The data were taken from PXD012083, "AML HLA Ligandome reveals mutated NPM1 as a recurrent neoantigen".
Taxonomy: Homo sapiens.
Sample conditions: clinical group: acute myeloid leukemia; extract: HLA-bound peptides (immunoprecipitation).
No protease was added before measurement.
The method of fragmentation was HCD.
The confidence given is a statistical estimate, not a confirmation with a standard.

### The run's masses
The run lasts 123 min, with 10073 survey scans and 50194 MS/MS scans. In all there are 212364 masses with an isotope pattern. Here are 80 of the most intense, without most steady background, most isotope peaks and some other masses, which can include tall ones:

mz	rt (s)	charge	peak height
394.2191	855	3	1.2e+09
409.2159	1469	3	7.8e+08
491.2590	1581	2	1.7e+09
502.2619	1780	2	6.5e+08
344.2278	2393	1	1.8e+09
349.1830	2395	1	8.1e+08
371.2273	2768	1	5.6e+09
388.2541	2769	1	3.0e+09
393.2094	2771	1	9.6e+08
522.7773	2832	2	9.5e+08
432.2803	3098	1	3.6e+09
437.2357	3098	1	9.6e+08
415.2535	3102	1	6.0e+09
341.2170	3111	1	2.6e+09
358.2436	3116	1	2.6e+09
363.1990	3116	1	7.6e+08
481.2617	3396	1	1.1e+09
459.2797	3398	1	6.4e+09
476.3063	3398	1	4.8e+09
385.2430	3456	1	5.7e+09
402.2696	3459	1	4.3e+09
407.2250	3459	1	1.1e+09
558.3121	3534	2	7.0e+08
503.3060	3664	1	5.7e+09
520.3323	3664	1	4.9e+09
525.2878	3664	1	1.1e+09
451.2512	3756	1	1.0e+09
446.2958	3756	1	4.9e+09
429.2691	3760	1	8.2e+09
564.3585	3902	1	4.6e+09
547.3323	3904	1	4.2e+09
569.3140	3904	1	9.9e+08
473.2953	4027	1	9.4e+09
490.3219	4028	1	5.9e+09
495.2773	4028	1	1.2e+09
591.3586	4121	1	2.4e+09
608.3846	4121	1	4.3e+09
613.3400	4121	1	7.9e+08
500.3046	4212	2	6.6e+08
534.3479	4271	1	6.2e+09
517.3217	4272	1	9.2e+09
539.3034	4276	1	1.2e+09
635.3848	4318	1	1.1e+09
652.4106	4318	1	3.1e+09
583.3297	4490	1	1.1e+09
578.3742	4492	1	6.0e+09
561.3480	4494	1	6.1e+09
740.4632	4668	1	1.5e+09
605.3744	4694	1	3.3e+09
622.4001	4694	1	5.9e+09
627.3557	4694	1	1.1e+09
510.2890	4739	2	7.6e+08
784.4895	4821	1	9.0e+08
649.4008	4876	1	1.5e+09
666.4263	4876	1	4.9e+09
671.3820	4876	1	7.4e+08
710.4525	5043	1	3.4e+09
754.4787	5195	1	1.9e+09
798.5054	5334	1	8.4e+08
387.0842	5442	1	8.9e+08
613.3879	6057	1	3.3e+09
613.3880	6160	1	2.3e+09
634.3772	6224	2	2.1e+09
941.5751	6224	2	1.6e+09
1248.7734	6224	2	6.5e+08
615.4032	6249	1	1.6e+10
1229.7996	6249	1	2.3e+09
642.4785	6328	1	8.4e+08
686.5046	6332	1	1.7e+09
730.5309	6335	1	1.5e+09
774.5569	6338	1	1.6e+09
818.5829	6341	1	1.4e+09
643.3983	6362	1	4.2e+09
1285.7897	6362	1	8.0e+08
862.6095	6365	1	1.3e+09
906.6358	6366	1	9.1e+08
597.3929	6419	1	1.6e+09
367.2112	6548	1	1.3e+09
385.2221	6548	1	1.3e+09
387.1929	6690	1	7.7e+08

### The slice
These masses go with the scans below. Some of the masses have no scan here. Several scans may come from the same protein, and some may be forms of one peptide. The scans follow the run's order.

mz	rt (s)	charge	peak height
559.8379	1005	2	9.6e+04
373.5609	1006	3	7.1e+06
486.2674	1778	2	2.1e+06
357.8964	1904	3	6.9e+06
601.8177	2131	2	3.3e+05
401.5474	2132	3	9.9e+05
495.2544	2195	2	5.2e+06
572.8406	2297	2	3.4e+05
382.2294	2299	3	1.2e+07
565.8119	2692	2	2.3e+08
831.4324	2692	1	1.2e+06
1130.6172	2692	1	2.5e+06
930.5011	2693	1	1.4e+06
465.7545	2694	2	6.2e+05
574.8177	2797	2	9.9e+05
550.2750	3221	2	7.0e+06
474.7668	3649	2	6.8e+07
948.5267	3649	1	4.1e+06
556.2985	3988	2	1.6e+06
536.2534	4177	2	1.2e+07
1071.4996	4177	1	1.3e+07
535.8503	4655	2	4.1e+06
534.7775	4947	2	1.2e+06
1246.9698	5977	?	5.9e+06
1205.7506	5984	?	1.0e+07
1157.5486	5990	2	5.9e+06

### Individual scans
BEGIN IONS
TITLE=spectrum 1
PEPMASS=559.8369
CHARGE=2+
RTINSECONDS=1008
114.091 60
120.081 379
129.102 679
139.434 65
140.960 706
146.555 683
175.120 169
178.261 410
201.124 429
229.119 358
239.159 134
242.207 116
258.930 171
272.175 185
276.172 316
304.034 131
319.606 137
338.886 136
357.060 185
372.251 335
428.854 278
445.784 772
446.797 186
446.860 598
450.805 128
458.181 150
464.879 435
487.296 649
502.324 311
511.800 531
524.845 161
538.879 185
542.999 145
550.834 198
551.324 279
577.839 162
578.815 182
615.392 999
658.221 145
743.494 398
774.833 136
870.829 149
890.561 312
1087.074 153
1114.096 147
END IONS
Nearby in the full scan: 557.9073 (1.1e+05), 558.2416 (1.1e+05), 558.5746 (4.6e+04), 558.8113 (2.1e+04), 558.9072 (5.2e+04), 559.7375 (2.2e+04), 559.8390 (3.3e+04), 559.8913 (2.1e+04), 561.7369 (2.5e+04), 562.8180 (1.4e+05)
Peak annotations: 175.120 -> y1; 272.175 -> y2; 487.296 -> y4; 615.392 -> y5; 743.494 -> y6; 372.251 -> y6^2; 890.561 -> y7; 445.784 -> y7^2; 502.324 -> y8^2; 229.119 -> b2; 201.124 -> a2; 550.834 -> p-H2O^2; 551.324 -> p-NH3^2; 276.172 -> internal-FK; 120.081 -> imm F
Candidates:
- DIFKKSKPR, 99%
Source protein: Inner centromere protein (INCENP, Q9NQS7)

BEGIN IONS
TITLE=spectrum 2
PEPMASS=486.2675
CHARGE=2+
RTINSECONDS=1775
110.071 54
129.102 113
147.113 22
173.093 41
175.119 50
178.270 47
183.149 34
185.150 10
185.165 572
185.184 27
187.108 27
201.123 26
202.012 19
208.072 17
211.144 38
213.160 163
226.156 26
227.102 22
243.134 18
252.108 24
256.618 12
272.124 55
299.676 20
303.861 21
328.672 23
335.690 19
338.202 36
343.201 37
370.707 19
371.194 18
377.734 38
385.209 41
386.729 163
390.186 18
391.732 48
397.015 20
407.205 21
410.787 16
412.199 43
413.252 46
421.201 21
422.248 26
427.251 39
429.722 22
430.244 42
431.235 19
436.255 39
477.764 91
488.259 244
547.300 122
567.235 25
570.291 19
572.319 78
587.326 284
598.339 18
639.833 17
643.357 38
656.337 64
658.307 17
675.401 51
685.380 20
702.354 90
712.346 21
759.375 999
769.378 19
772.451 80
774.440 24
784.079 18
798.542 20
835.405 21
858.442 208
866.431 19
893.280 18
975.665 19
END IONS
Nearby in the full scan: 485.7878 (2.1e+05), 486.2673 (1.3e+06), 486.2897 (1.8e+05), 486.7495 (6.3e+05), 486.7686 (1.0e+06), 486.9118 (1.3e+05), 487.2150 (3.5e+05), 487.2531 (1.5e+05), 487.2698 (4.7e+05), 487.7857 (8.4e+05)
Peak annotations: 175.119 -> y1; 431.235 -> y4; 488.259 -> y5; 587.326 -> y6; 702.354 -> y7; 759.375 -> y8; 858.442 -> y9; 429.722 -> y9^2; 213.160 -> b2; 385.209 -> b4; 185.165 -> a2; 272.124 -> internal-VGD; 371.194 -> internal-VGDV
Candidates:
- IVGDVGGAQR, 99%
Source protein: Phospholysine phosphohistidine inorganic pyrophosphate phosphatase (LHPP, Q9H008)

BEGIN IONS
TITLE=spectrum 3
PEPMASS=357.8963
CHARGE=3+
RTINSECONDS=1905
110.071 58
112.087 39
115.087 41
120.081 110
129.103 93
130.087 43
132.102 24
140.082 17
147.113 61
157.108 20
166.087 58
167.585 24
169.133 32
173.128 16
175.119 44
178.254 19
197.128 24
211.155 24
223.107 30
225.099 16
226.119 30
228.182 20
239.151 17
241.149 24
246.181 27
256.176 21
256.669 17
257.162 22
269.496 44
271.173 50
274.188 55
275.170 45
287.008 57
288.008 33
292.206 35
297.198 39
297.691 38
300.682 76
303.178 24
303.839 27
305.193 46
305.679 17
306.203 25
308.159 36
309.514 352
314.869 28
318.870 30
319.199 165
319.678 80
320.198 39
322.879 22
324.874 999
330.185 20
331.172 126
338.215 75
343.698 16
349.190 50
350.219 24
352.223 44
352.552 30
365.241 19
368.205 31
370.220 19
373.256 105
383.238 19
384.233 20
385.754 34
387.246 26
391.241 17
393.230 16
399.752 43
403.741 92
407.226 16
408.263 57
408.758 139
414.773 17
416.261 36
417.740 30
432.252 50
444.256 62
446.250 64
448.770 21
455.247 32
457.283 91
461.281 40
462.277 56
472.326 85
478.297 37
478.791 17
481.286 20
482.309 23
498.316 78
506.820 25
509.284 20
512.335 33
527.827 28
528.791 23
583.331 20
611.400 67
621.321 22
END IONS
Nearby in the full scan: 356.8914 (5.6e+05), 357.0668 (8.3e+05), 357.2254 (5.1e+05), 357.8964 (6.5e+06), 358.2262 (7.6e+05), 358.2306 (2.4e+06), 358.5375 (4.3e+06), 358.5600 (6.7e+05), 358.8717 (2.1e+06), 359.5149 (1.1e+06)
Peak annotations: 274.188 -> y2; 373.256 -> y3; 472.326 -> y4; 414.773 -> y7^2; 331.172 -> b3; 166.087 -> b3^2; 444.256 -> b4; 300.682 -> b5^2; 350.219 -> b6^2; 399.752 -> b7^2; 256.176 -> y2-H2O; 257.162 -> y2-NH3; 611.400 -> y5-NH3; 306.203 -> y5-NH3^2; 583.331 -> b5-NH3; 391.241 -> b7-NH3^2; 303.178 -> a3; 416.261 -> a4; 352.223 -> p-NH3^3; 112.087 -> imm R-NH3
Candidates:
- RSSIRVVRV, 99%
Source protein: Protein mono-ADP-ribosyltransferase PARP10 (PARP10, Q53GL7)

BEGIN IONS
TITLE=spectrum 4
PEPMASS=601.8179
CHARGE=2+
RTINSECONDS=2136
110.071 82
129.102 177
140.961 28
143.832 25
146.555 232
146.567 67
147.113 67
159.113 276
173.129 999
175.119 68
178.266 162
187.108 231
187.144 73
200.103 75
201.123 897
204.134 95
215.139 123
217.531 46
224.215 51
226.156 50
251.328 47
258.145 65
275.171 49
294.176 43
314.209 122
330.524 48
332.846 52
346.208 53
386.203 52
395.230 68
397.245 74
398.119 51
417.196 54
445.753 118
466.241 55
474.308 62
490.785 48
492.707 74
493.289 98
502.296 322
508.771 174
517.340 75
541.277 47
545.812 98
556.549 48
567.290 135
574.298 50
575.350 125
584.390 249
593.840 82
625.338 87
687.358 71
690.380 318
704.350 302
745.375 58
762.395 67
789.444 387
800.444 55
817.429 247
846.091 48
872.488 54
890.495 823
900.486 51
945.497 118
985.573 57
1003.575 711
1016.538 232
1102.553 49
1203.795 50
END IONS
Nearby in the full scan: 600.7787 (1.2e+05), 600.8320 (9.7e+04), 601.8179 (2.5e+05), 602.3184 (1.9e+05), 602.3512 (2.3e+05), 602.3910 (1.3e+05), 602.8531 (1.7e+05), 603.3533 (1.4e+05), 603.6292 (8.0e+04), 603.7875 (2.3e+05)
Peak annotations: 175.119 -> y1; 466.241 -> y4; 567.290 -> y5; 704.350 -> y6; 817.429 -> y7; 945.497 -> y8; 1016.538 -> y9; 508.771 -> y9^2; 187.108 -> b2; 258.145 -> b3; 386.203 -> b4; 159.113 -> a2; 110.071 -> imm H
Candidates:
- SVAQLHTAGYR, 99%
Source protein: EMILIN-2 (EMILIN2, Q9BXX0)

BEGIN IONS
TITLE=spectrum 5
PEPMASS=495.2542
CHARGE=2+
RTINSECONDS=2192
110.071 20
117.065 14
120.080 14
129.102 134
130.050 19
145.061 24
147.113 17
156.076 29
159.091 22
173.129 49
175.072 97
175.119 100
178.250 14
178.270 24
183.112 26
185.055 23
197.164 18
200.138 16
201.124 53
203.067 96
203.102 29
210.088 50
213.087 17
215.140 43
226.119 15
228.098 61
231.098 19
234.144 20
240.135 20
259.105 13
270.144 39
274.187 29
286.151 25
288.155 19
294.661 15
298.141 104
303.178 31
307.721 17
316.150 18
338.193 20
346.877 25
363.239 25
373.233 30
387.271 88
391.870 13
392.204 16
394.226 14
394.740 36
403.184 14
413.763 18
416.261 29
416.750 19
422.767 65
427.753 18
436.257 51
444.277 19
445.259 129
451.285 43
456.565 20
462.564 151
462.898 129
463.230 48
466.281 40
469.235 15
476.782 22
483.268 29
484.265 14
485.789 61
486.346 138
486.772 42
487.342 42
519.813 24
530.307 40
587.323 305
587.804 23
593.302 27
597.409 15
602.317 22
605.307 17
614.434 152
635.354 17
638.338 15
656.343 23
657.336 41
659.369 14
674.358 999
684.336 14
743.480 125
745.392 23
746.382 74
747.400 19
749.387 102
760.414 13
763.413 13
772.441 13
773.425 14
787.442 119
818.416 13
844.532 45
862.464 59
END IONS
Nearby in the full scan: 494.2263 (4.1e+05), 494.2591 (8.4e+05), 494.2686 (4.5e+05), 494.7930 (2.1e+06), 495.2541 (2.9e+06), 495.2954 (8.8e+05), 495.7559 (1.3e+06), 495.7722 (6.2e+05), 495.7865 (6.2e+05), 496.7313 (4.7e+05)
Peak annotations: 175.119 -> y1; 303.178 -> y2; 416.261 -> y3; 530.307 -> y4; 587.323 -> y5; 674.358 -> y6; 787.442 -> y7; 394.226 -> y7^2; 203.067 -> b2; 316.150 -> b3; 403.184 -> b4; 286.151 -> y2-NH3; 656.343 -> y6-H2O; 657.336 -> y6-NH3; 185.055 -> b2-H2O; 298.141 -> b3-H2O; 175.072 -> a2; 288.155 -> a3; 117.065 -> internal-SG-CO; 145.061 -> internal-SG; 173.129 -> internal-SI-CO; 183.112 -> internal-SI-H2O; 201.124 -> internal-SI; 259.105 -> internal-SGN
Candidates:
- DSISGNLQR, 99%
Source protein: EMILIN-2 (EMILIN2, Q9BXX0)

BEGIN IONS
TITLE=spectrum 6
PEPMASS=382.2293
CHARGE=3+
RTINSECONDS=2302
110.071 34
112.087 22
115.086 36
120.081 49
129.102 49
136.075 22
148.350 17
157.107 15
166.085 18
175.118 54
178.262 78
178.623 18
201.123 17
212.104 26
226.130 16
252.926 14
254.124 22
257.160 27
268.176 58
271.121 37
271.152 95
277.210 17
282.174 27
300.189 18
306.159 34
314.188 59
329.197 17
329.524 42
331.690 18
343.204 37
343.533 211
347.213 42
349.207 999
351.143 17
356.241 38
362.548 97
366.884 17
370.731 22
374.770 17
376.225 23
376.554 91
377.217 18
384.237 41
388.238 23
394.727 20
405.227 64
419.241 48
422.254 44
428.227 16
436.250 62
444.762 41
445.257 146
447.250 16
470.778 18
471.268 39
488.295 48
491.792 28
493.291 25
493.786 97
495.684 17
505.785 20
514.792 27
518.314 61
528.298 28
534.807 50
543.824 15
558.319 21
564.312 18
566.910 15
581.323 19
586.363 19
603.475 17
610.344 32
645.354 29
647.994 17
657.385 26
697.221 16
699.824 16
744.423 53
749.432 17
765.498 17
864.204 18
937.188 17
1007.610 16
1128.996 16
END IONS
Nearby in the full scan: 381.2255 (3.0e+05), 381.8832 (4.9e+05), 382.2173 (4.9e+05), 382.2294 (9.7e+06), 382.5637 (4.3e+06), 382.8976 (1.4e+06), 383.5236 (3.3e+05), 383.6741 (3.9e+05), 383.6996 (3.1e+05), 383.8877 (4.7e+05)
Peak annotations: 405.227 -> y3; 518.314 -> y4; 271.152 -> b2; 384.237 -> b3; 471.268 -> b4; 314.188 -> b5^2; 370.731 -> b6^2; 436.250 -> b7^2; 257.160 -> y2-NH3; 657.385 -> y5-NH3; 329.197 -> y5-NH3^2; 744.423 -> y6-NH3; 254.124 -> b2-NH3; 610.344 -> b5-NH3; 505.785 -> b8-NH3^2; 356.241 -> a3; 376.225 -> p-H2O^3; 376.554 -> p-NH3^3; 112.087 -> imm R-NH3
Candidates:
- RNISRIMRV, 99%
Source protein: Proteasome subunit beta type-4 (PSMB4, P28070)

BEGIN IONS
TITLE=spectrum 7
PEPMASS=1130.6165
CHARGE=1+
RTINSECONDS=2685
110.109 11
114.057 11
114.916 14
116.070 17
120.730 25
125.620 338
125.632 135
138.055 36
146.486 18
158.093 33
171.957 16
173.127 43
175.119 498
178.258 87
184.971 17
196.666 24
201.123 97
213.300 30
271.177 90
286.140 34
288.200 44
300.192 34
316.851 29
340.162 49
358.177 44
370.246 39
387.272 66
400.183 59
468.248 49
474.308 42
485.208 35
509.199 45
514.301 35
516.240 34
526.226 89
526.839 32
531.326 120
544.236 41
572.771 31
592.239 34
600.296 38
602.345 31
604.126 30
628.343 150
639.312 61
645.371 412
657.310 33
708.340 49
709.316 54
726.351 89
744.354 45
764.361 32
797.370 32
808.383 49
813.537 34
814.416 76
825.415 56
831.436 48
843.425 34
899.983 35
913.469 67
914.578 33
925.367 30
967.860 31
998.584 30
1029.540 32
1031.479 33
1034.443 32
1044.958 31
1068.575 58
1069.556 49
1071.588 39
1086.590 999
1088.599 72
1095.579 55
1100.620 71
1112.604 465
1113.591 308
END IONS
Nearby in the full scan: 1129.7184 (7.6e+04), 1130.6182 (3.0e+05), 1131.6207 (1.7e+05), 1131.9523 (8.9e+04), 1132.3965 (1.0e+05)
Peak annotations: 175.119 -> y1; 288.200 -> y2; 387.272 -> y3; 474.308 -> y4; 531.326 -> y5; 645.371 -> y6; 831.436 -> y8; 201.123 -> b2; 300.192 -> b3; 600.296 -> b6; 657.310 -> b7; 744.354 -> b8; 843.425 -> b9; 514.301 -> y5-NH3; 628.343 -> y6-NH3; 814.416 -> y8-NH3; 913.469 -> y9-NH3; 468.248 -> b5-H2O; 639.312 -> b7-H2O; 726.351 -> b8-H2O; 825.415 -> b9-H2O; 173.127 -> a2; 1112.604 -> p-H2O; 1113.591 -> p-NH3; 286.140 -> internal-VGE; 400.183 -> internal-VGEN
Candidates:
- TVVGENGSVLR, 99%
Source protein: Inner centromere protein (INCENP, Q9NQS7)

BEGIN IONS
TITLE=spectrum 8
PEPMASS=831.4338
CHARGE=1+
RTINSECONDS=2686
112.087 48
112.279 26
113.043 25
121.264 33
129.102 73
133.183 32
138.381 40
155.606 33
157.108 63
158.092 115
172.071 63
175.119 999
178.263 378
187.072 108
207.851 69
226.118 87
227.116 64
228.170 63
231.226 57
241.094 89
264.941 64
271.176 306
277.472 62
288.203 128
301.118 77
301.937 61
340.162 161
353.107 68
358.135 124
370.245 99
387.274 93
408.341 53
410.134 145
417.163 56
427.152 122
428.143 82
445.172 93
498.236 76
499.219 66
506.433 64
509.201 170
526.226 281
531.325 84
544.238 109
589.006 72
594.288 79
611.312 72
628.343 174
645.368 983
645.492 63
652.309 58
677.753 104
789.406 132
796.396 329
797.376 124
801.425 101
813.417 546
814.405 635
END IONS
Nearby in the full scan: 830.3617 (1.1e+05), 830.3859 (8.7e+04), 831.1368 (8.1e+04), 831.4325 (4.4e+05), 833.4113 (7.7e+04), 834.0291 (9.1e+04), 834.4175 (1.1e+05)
Compared with scan 7, the neutral mass is about 299.18 Da lighter. Recurring here: that scan's y1, y2, y3, y5 and y6. Moved by the same mass: scan 7's b6 to 301.118 (b3 here), b7 to 358.135 (b4 here), b8 to 445.172 (b5 here), b9 to 544.238 (b6 here).
Peak annotations: 175.119 -> y1; 288.203 -> y2; 387.274 -> y3; 531.325 -> y5; 645.368 -> y6; 187.072 -> b2; 301.118 -> b3; 358.135 -> b4; 445.172 -> b5; 544.238 -> b6; 157.108 -> y1-H2O; 628.343 -> y6-NH3; 427.152 -> b5-H2O; 428.143 -> b5-NH3; 526.226 -> b6-H2O; 813.417 -> p-H2O; 814.405 -> p-NH3; 172.071 -> internal-NG; 112.087 -> imm R-NH3
Candidates:
- GENGSVLR, 99%
Source protein: Inner centromere protein (INCENP, Q9NQS7)

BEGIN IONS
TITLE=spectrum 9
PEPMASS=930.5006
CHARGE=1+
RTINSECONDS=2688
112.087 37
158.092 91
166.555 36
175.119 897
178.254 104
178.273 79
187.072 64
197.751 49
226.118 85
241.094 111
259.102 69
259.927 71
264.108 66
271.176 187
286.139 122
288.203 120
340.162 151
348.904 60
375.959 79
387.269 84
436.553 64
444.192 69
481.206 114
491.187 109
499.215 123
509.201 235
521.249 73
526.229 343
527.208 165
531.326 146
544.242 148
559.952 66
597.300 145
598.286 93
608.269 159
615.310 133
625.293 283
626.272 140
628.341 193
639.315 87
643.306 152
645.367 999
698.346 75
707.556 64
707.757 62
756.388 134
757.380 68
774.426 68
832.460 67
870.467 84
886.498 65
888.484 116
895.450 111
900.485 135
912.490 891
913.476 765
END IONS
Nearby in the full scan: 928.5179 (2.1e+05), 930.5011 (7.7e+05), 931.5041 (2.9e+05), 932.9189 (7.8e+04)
Relative to scan 8, the neutral mass is about 99.07 Da heavier. The peaks in common include scan 8's y1, y2, y3, y5 and y6. Shifted by that mass: scan 8's b2 to 286.139 (b3 here), b5 to 544.242 (b6 here), b6 to 643.306 (b7 here).
Peak annotations: 175.119 -> y1; 288.203 -> y2; 387.269 -> y3; 531.326 -> y5; 645.367 -> y6; 286.139 -> b3; 544.242 -> b6; 643.306 -> b7; 756.388 -> b8; 628.341 -> y6-NH3; 757.380 -> y7-NH3; 526.229 -> b6-H2O; 527.208 -> b6-NH3; 625.293 -> b7-H2O; 626.272 -> b7-NH3; 615.310 -> a7; 912.490 -> p-H2O; 913.476 -> p-NH3; 187.072 -> internal-GE; 241.094 -> internal-NGS-H2O; 259.102 -> internal-NGS; 112.087 -> imm R-NH3
Candidates:
- VGENGSVLR, 99%
Source protein: Inner centromere protein (INCENP, Q9NQS7)

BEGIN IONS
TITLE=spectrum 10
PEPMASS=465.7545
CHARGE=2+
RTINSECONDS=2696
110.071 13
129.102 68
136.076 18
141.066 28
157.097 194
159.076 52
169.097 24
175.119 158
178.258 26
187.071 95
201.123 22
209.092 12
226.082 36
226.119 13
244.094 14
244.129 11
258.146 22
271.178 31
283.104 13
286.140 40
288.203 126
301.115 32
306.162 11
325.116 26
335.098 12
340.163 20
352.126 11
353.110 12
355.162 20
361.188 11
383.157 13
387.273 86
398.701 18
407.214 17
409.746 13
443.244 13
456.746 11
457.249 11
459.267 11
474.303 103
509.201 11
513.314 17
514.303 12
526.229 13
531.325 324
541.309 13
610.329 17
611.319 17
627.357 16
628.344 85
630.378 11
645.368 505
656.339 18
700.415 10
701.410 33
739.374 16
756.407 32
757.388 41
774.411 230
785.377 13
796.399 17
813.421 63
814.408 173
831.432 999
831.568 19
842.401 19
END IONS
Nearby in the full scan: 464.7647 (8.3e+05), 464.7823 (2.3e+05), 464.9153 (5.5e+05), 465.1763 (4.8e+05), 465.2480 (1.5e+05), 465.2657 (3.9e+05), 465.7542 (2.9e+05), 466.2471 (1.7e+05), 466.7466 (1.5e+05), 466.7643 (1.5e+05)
Same neutral mass as scan 9, in a different charge state and at about the same time. Shared peaks include that scan's b3, y1, y2, y3, y5 and y6.
Peak annotations: 175.119 -> y1; 288.203 -> y2; 387.273 -> y3; 474.303 -> y4; 531.325 -> y5; 645.368 -> y6; 774.411 -> y7; 831.432 -> y8; 157.097 -> b2; 286.140 -> b3; 271.178 -> y2-NH3; 513.314 -> y5-H2O; 514.303 -> y5-NH3; 627.357 -> y6-H2O; 628.344 -> y6-NH3; 756.407 -> y7-H2O; 757.388 -> y7-NH3; 813.421 -> y8-H2O; 814.408 -> y8-NH3; 407.214 -> y8-H2O^2; 383.157 -> b4-NH3; 526.229 -> b6-H2O; 129.102 -> a2; 258.146 -> a3; 456.746 -> p-H2O^2; 159.076 -> internal-GE-CO; 187.071 -> internal-GE; 226.082 -> internal-EN-H2O; 226.119 -> internal-GSV-H2O; 244.094 -> internal-EN; 244.129 -> internal-GSV; 283.104 -> internal-GEN-H2O; 301.115 -> internal-GEN; 457.249 -> p-H2O^2+i
Candidates:
- VGENGSVLR, 99%
Source protein: Inner centromere protein (INCENP, Q9NQS7)

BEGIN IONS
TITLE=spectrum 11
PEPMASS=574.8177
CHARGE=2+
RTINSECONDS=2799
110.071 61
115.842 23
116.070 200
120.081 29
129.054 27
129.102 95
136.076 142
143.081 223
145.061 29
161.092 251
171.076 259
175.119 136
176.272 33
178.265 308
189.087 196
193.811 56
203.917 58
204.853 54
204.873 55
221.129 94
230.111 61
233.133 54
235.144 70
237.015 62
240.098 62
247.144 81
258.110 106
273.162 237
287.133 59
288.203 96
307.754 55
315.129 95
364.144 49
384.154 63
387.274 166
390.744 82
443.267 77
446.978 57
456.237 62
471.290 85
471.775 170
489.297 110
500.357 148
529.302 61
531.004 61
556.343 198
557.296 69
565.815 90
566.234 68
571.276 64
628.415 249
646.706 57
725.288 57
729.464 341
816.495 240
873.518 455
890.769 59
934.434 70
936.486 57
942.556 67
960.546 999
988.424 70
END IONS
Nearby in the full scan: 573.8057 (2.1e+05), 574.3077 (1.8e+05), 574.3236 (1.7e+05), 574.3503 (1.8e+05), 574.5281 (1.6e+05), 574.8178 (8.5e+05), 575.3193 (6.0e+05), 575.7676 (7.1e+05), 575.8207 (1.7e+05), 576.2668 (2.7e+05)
Peak annotations: 175.119 -> y1; 288.203 -> y2; 387.274 -> y3; 500.357 -> y4; 628.415 -> y5; 729.464 -> y6; 816.495 -> y7; 873.518 -> y8; 960.546 -> y9; 189.087 -> b2; 471.775 -> y9-H2O^2; 171.076 -> b2-H2O; 258.110 -> b3-H2O; 315.129 -> b4-H2O; 161.092 -> a2; 565.815 -> p-H2O^2; 145.061 -> internal-SG
Candidates:
- STSGSTQLVLR, 99%
Source protein: F-box-like/WD repeat-containing protein TBL1XR1 (TBL1XR1, Q9BZK7)

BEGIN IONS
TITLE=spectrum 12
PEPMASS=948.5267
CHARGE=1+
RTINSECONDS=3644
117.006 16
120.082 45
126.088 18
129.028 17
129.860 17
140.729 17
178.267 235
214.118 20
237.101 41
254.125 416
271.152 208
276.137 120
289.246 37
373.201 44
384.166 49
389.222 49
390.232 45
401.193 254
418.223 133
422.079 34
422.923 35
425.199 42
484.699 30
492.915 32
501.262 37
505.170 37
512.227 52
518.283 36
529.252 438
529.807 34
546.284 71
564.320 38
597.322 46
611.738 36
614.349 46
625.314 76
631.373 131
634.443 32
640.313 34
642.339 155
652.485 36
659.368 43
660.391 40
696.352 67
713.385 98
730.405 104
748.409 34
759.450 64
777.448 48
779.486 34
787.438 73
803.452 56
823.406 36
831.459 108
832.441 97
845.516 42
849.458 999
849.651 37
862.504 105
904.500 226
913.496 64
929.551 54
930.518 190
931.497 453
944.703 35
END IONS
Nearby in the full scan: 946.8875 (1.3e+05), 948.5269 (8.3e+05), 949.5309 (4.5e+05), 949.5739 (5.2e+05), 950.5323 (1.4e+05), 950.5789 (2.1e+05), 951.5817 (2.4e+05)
Peak annotations: 271.152 -> b2; 418.223 -> b3; 546.284 -> b4; 659.368 -> b5; 730.405 -> b6; 831.459 -> b7; 529.252 -> b4-NH3; 642.339 -> b5-NH3; 713.385 -> b6-NH3; 390.232 -> a3; 631.373 -> a5; 930.518 -> p-H2O; 931.497 -> p-NH3; 389.222 -> internal-FQI; 120.082 -> imm F
Candidates:
- NRFQIATV, 98%
Source protein: Proteasome subunit beta type-4 (PSMB4, P28070)

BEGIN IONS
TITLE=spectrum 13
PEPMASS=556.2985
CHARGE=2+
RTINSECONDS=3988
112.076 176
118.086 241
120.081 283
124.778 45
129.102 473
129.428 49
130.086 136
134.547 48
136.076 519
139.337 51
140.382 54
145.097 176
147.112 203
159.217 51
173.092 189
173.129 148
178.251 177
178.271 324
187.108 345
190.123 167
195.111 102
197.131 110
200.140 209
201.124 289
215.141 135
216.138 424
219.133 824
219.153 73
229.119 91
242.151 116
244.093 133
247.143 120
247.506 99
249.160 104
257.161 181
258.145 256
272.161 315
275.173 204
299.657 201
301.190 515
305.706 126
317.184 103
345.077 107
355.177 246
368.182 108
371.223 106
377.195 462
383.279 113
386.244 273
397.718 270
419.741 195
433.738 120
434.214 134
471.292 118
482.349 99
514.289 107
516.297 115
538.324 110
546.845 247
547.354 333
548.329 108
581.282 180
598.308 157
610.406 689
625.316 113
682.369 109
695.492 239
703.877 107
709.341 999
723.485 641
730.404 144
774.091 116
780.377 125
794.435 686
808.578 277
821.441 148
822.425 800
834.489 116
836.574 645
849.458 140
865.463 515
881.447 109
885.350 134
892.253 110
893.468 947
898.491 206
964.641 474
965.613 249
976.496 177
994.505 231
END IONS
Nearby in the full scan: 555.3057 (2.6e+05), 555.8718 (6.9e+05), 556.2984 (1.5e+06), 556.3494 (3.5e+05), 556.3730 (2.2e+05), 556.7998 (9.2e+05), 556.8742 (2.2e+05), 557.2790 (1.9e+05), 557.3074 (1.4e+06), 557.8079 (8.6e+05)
Relative to scan 12, the neutral mass is about 163.06 Da heavier. Moved by the same mass: that scan's b2 to 434.214 (b3 here), b3 to 581.282 (b4 here), b4 to 709.341 (b5 here), b5 to 822.425 (b6 here), b6 to 893.468 (b7 here).
Peak annotations: 118.086 -> y1; 219.133 -> y2; 834.489 -> y7; 434.214 -> b3; 581.282 -> b4; 709.341 -> b5; 355.177 -> b5^2; 822.425 -> b6; 893.468 -> b7; 994.505 -> b8; 201.124 -> y2-H2O; 272.161 -> y3-H2O; 514.289 -> y5-NH3; 976.496 -> b8-H2O; 794.435 -> a6; 865.463 -> a7; 120.081 -> imm F; 136.076 -> imm Y
Candidates:
- YNRFQIATV, 99%
Source protein: Proteasome subunit beta type-4 (PSMB4, P28070)

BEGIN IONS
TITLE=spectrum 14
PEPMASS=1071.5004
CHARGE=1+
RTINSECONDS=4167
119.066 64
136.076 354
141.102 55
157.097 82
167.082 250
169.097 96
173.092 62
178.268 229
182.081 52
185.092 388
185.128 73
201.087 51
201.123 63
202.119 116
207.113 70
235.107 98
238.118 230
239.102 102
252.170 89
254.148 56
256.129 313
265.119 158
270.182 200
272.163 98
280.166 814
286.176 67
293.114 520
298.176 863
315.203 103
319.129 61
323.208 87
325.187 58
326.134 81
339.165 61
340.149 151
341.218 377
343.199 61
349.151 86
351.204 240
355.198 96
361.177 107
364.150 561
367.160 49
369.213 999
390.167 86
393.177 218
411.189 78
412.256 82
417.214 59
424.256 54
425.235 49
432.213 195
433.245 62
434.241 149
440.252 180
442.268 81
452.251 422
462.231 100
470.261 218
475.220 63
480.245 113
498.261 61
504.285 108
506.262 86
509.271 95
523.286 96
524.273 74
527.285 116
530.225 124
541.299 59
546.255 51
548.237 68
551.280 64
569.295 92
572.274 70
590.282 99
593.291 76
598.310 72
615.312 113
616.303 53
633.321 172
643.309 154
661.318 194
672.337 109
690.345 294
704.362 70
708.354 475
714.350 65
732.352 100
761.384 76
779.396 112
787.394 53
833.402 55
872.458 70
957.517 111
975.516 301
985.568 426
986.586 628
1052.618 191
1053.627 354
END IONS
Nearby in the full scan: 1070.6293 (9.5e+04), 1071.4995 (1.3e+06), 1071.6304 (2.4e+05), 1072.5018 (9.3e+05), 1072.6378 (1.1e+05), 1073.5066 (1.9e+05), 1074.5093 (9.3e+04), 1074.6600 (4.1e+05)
Peak annotations: 182.081 -> y1; 239.102 -> y2; 340.149 -> y3; 411.189 -> y4; 524.273 -> y5; 708.354 -> y7; 779.396 -> y8; 293.114 -> b2; 364.150 -> b3; 548.237 -> b5; 661.318 -> b6; 732.352 -> b7; 833.402 -> b8; 393.177 -> y4-H2O; 506.262 -> y5-H2O; 593.291 -> y6-H2O; 690.345 -> y7-H2O; 761.384 -> y8-H2O; 530.225 -> b5-H2O; 643.309 -> b6-H2O; 714.350 -> b7-H2O; 265.119 -> a2; 633.321 -> a6; 704.362 -> a7; 238.118 -> internal-APS-H2O; 256.129 -> internal-APS; 280.166 -> internal-PSL-H2O; 286.176 -> internal-LAT; 298.176 -> internal-PSL; 343.199 -> internal-LATG; 369.213 -> internal-APSL; 470.261 -> internal-PSLAT; 527.285 -> internal-PSLATG; 136.076 -> imm Y
Candidates:
- YEAPSLATGY, 99%
Source protein: Proteasome subunit beta type-4 (PSMB4, P28070)

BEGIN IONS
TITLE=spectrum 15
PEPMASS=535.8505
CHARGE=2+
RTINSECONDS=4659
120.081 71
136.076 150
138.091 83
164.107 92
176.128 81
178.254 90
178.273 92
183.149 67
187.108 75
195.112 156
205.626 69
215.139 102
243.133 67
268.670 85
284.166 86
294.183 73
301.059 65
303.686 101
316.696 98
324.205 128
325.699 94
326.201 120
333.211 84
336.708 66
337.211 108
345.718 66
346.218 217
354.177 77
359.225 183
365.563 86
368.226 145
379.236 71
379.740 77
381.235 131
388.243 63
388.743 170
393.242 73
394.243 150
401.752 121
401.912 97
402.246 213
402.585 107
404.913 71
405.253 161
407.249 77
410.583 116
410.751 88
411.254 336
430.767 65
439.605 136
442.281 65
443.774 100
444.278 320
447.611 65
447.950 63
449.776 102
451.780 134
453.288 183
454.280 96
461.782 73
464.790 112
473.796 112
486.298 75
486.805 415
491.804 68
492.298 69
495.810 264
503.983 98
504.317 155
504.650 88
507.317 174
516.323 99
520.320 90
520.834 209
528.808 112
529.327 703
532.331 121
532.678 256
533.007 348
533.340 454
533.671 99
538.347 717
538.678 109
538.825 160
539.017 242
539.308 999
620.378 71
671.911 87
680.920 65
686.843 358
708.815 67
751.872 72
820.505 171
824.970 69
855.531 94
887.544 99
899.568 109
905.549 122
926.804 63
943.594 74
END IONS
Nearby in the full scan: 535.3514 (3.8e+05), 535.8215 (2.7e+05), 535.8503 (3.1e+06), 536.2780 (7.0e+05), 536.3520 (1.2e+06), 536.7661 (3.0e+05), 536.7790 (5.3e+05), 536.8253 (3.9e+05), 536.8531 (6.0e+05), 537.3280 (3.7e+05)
Peak annotations: none
Candidates: unassigned

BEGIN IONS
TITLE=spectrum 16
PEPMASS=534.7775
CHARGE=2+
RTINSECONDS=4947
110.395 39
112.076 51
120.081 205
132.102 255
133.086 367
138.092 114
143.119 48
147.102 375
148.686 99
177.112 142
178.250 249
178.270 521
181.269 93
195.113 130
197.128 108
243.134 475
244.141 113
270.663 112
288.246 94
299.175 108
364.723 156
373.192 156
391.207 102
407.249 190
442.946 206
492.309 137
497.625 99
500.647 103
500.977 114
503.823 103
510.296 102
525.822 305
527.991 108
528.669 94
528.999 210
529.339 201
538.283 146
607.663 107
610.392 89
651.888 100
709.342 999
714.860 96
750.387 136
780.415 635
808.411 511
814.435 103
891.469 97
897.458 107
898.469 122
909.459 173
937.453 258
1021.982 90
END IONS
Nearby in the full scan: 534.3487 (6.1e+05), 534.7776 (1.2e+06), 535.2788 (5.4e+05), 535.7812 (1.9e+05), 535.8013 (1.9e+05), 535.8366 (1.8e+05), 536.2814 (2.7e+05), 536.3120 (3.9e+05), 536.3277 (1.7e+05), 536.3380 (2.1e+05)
Peak annotations: 132.102 -> y1; 244.141 -> b2; 391.207 -> b3; 538.283 -> b4; 709.342 -> b6; 808.411 -> b7; 937.453 -> b8; 243.134 -> y2-H2O; 780.415 -> a7; 909.459 -> a8; 120.081 -> imm F
Candidates:
- SRFFGNVEL, 99%
Source protein: UPF0688 protein C1orf174 (C1orf174, Q8IYL3)

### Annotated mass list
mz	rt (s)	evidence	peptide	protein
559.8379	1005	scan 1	DIFKKSKPR	INCENP
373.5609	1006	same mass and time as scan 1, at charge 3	DIFKKSKPR	INCENP
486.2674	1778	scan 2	IVGDVGGAQR	LHPP
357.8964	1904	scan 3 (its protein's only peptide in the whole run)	RSSIRVVRV	PARP10 (rests on one peptide)
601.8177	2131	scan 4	SVAQLHTAGYR	EMILIN2
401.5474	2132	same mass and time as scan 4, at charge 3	SVAQLHTAGYR	EMILIN2
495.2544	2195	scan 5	DSISGNLQR	EMILIN2
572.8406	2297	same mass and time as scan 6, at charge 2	RNISRIMRV	PSMB4
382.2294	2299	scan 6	RNISRIMRV	PSMB4
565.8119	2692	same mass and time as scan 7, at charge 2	TVVGENGSVLR	INCENP
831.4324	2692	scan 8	GENGSVLR	INCENP
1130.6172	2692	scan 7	TVVGENGSVLR	INCENP
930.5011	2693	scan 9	VGENGSVLR	INCENP
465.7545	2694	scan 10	VGENGSVLR	INCENP
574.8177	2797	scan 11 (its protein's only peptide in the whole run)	STSGSTQLVLR	TBL1XR1 (rests on one peptide)
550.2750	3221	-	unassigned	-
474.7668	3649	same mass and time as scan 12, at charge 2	NRFQIATV	PSMB4
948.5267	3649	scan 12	NRFQIATV	PSMB4
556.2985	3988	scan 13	YNRFQIATV	PSMB4
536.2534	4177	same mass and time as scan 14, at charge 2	YEAPSLATGY	PSMB4
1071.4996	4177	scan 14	YEAPSLATGY	PSMB4
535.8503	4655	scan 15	unassigned	-
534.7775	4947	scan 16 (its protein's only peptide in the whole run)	SRFFGNVEL	C1orf174 (rests on one peptide)
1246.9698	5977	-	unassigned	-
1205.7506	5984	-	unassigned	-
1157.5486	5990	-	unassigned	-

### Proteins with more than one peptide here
- Scans 1, 7, 8, 9 and 10: 4 peptides of Inner centromere protein (INCENP, Q9NQS7). These scans cover residues 112-122 and 879-887 of its 918 residues.
- Scans 4 and 5: 2 peptides of EMILIN-2 (EMILIN2, Q9BXX0). These scans cover residues 717-725 and 976-986 of its 1053 residues.
- Scans 6, 12, 13 and 14: 4 peptides of Proteasome subunit beta type-4 (PSMB4, P28070). These scans cover residues 82-90, 177-186 and 229-237 of its 264 residues.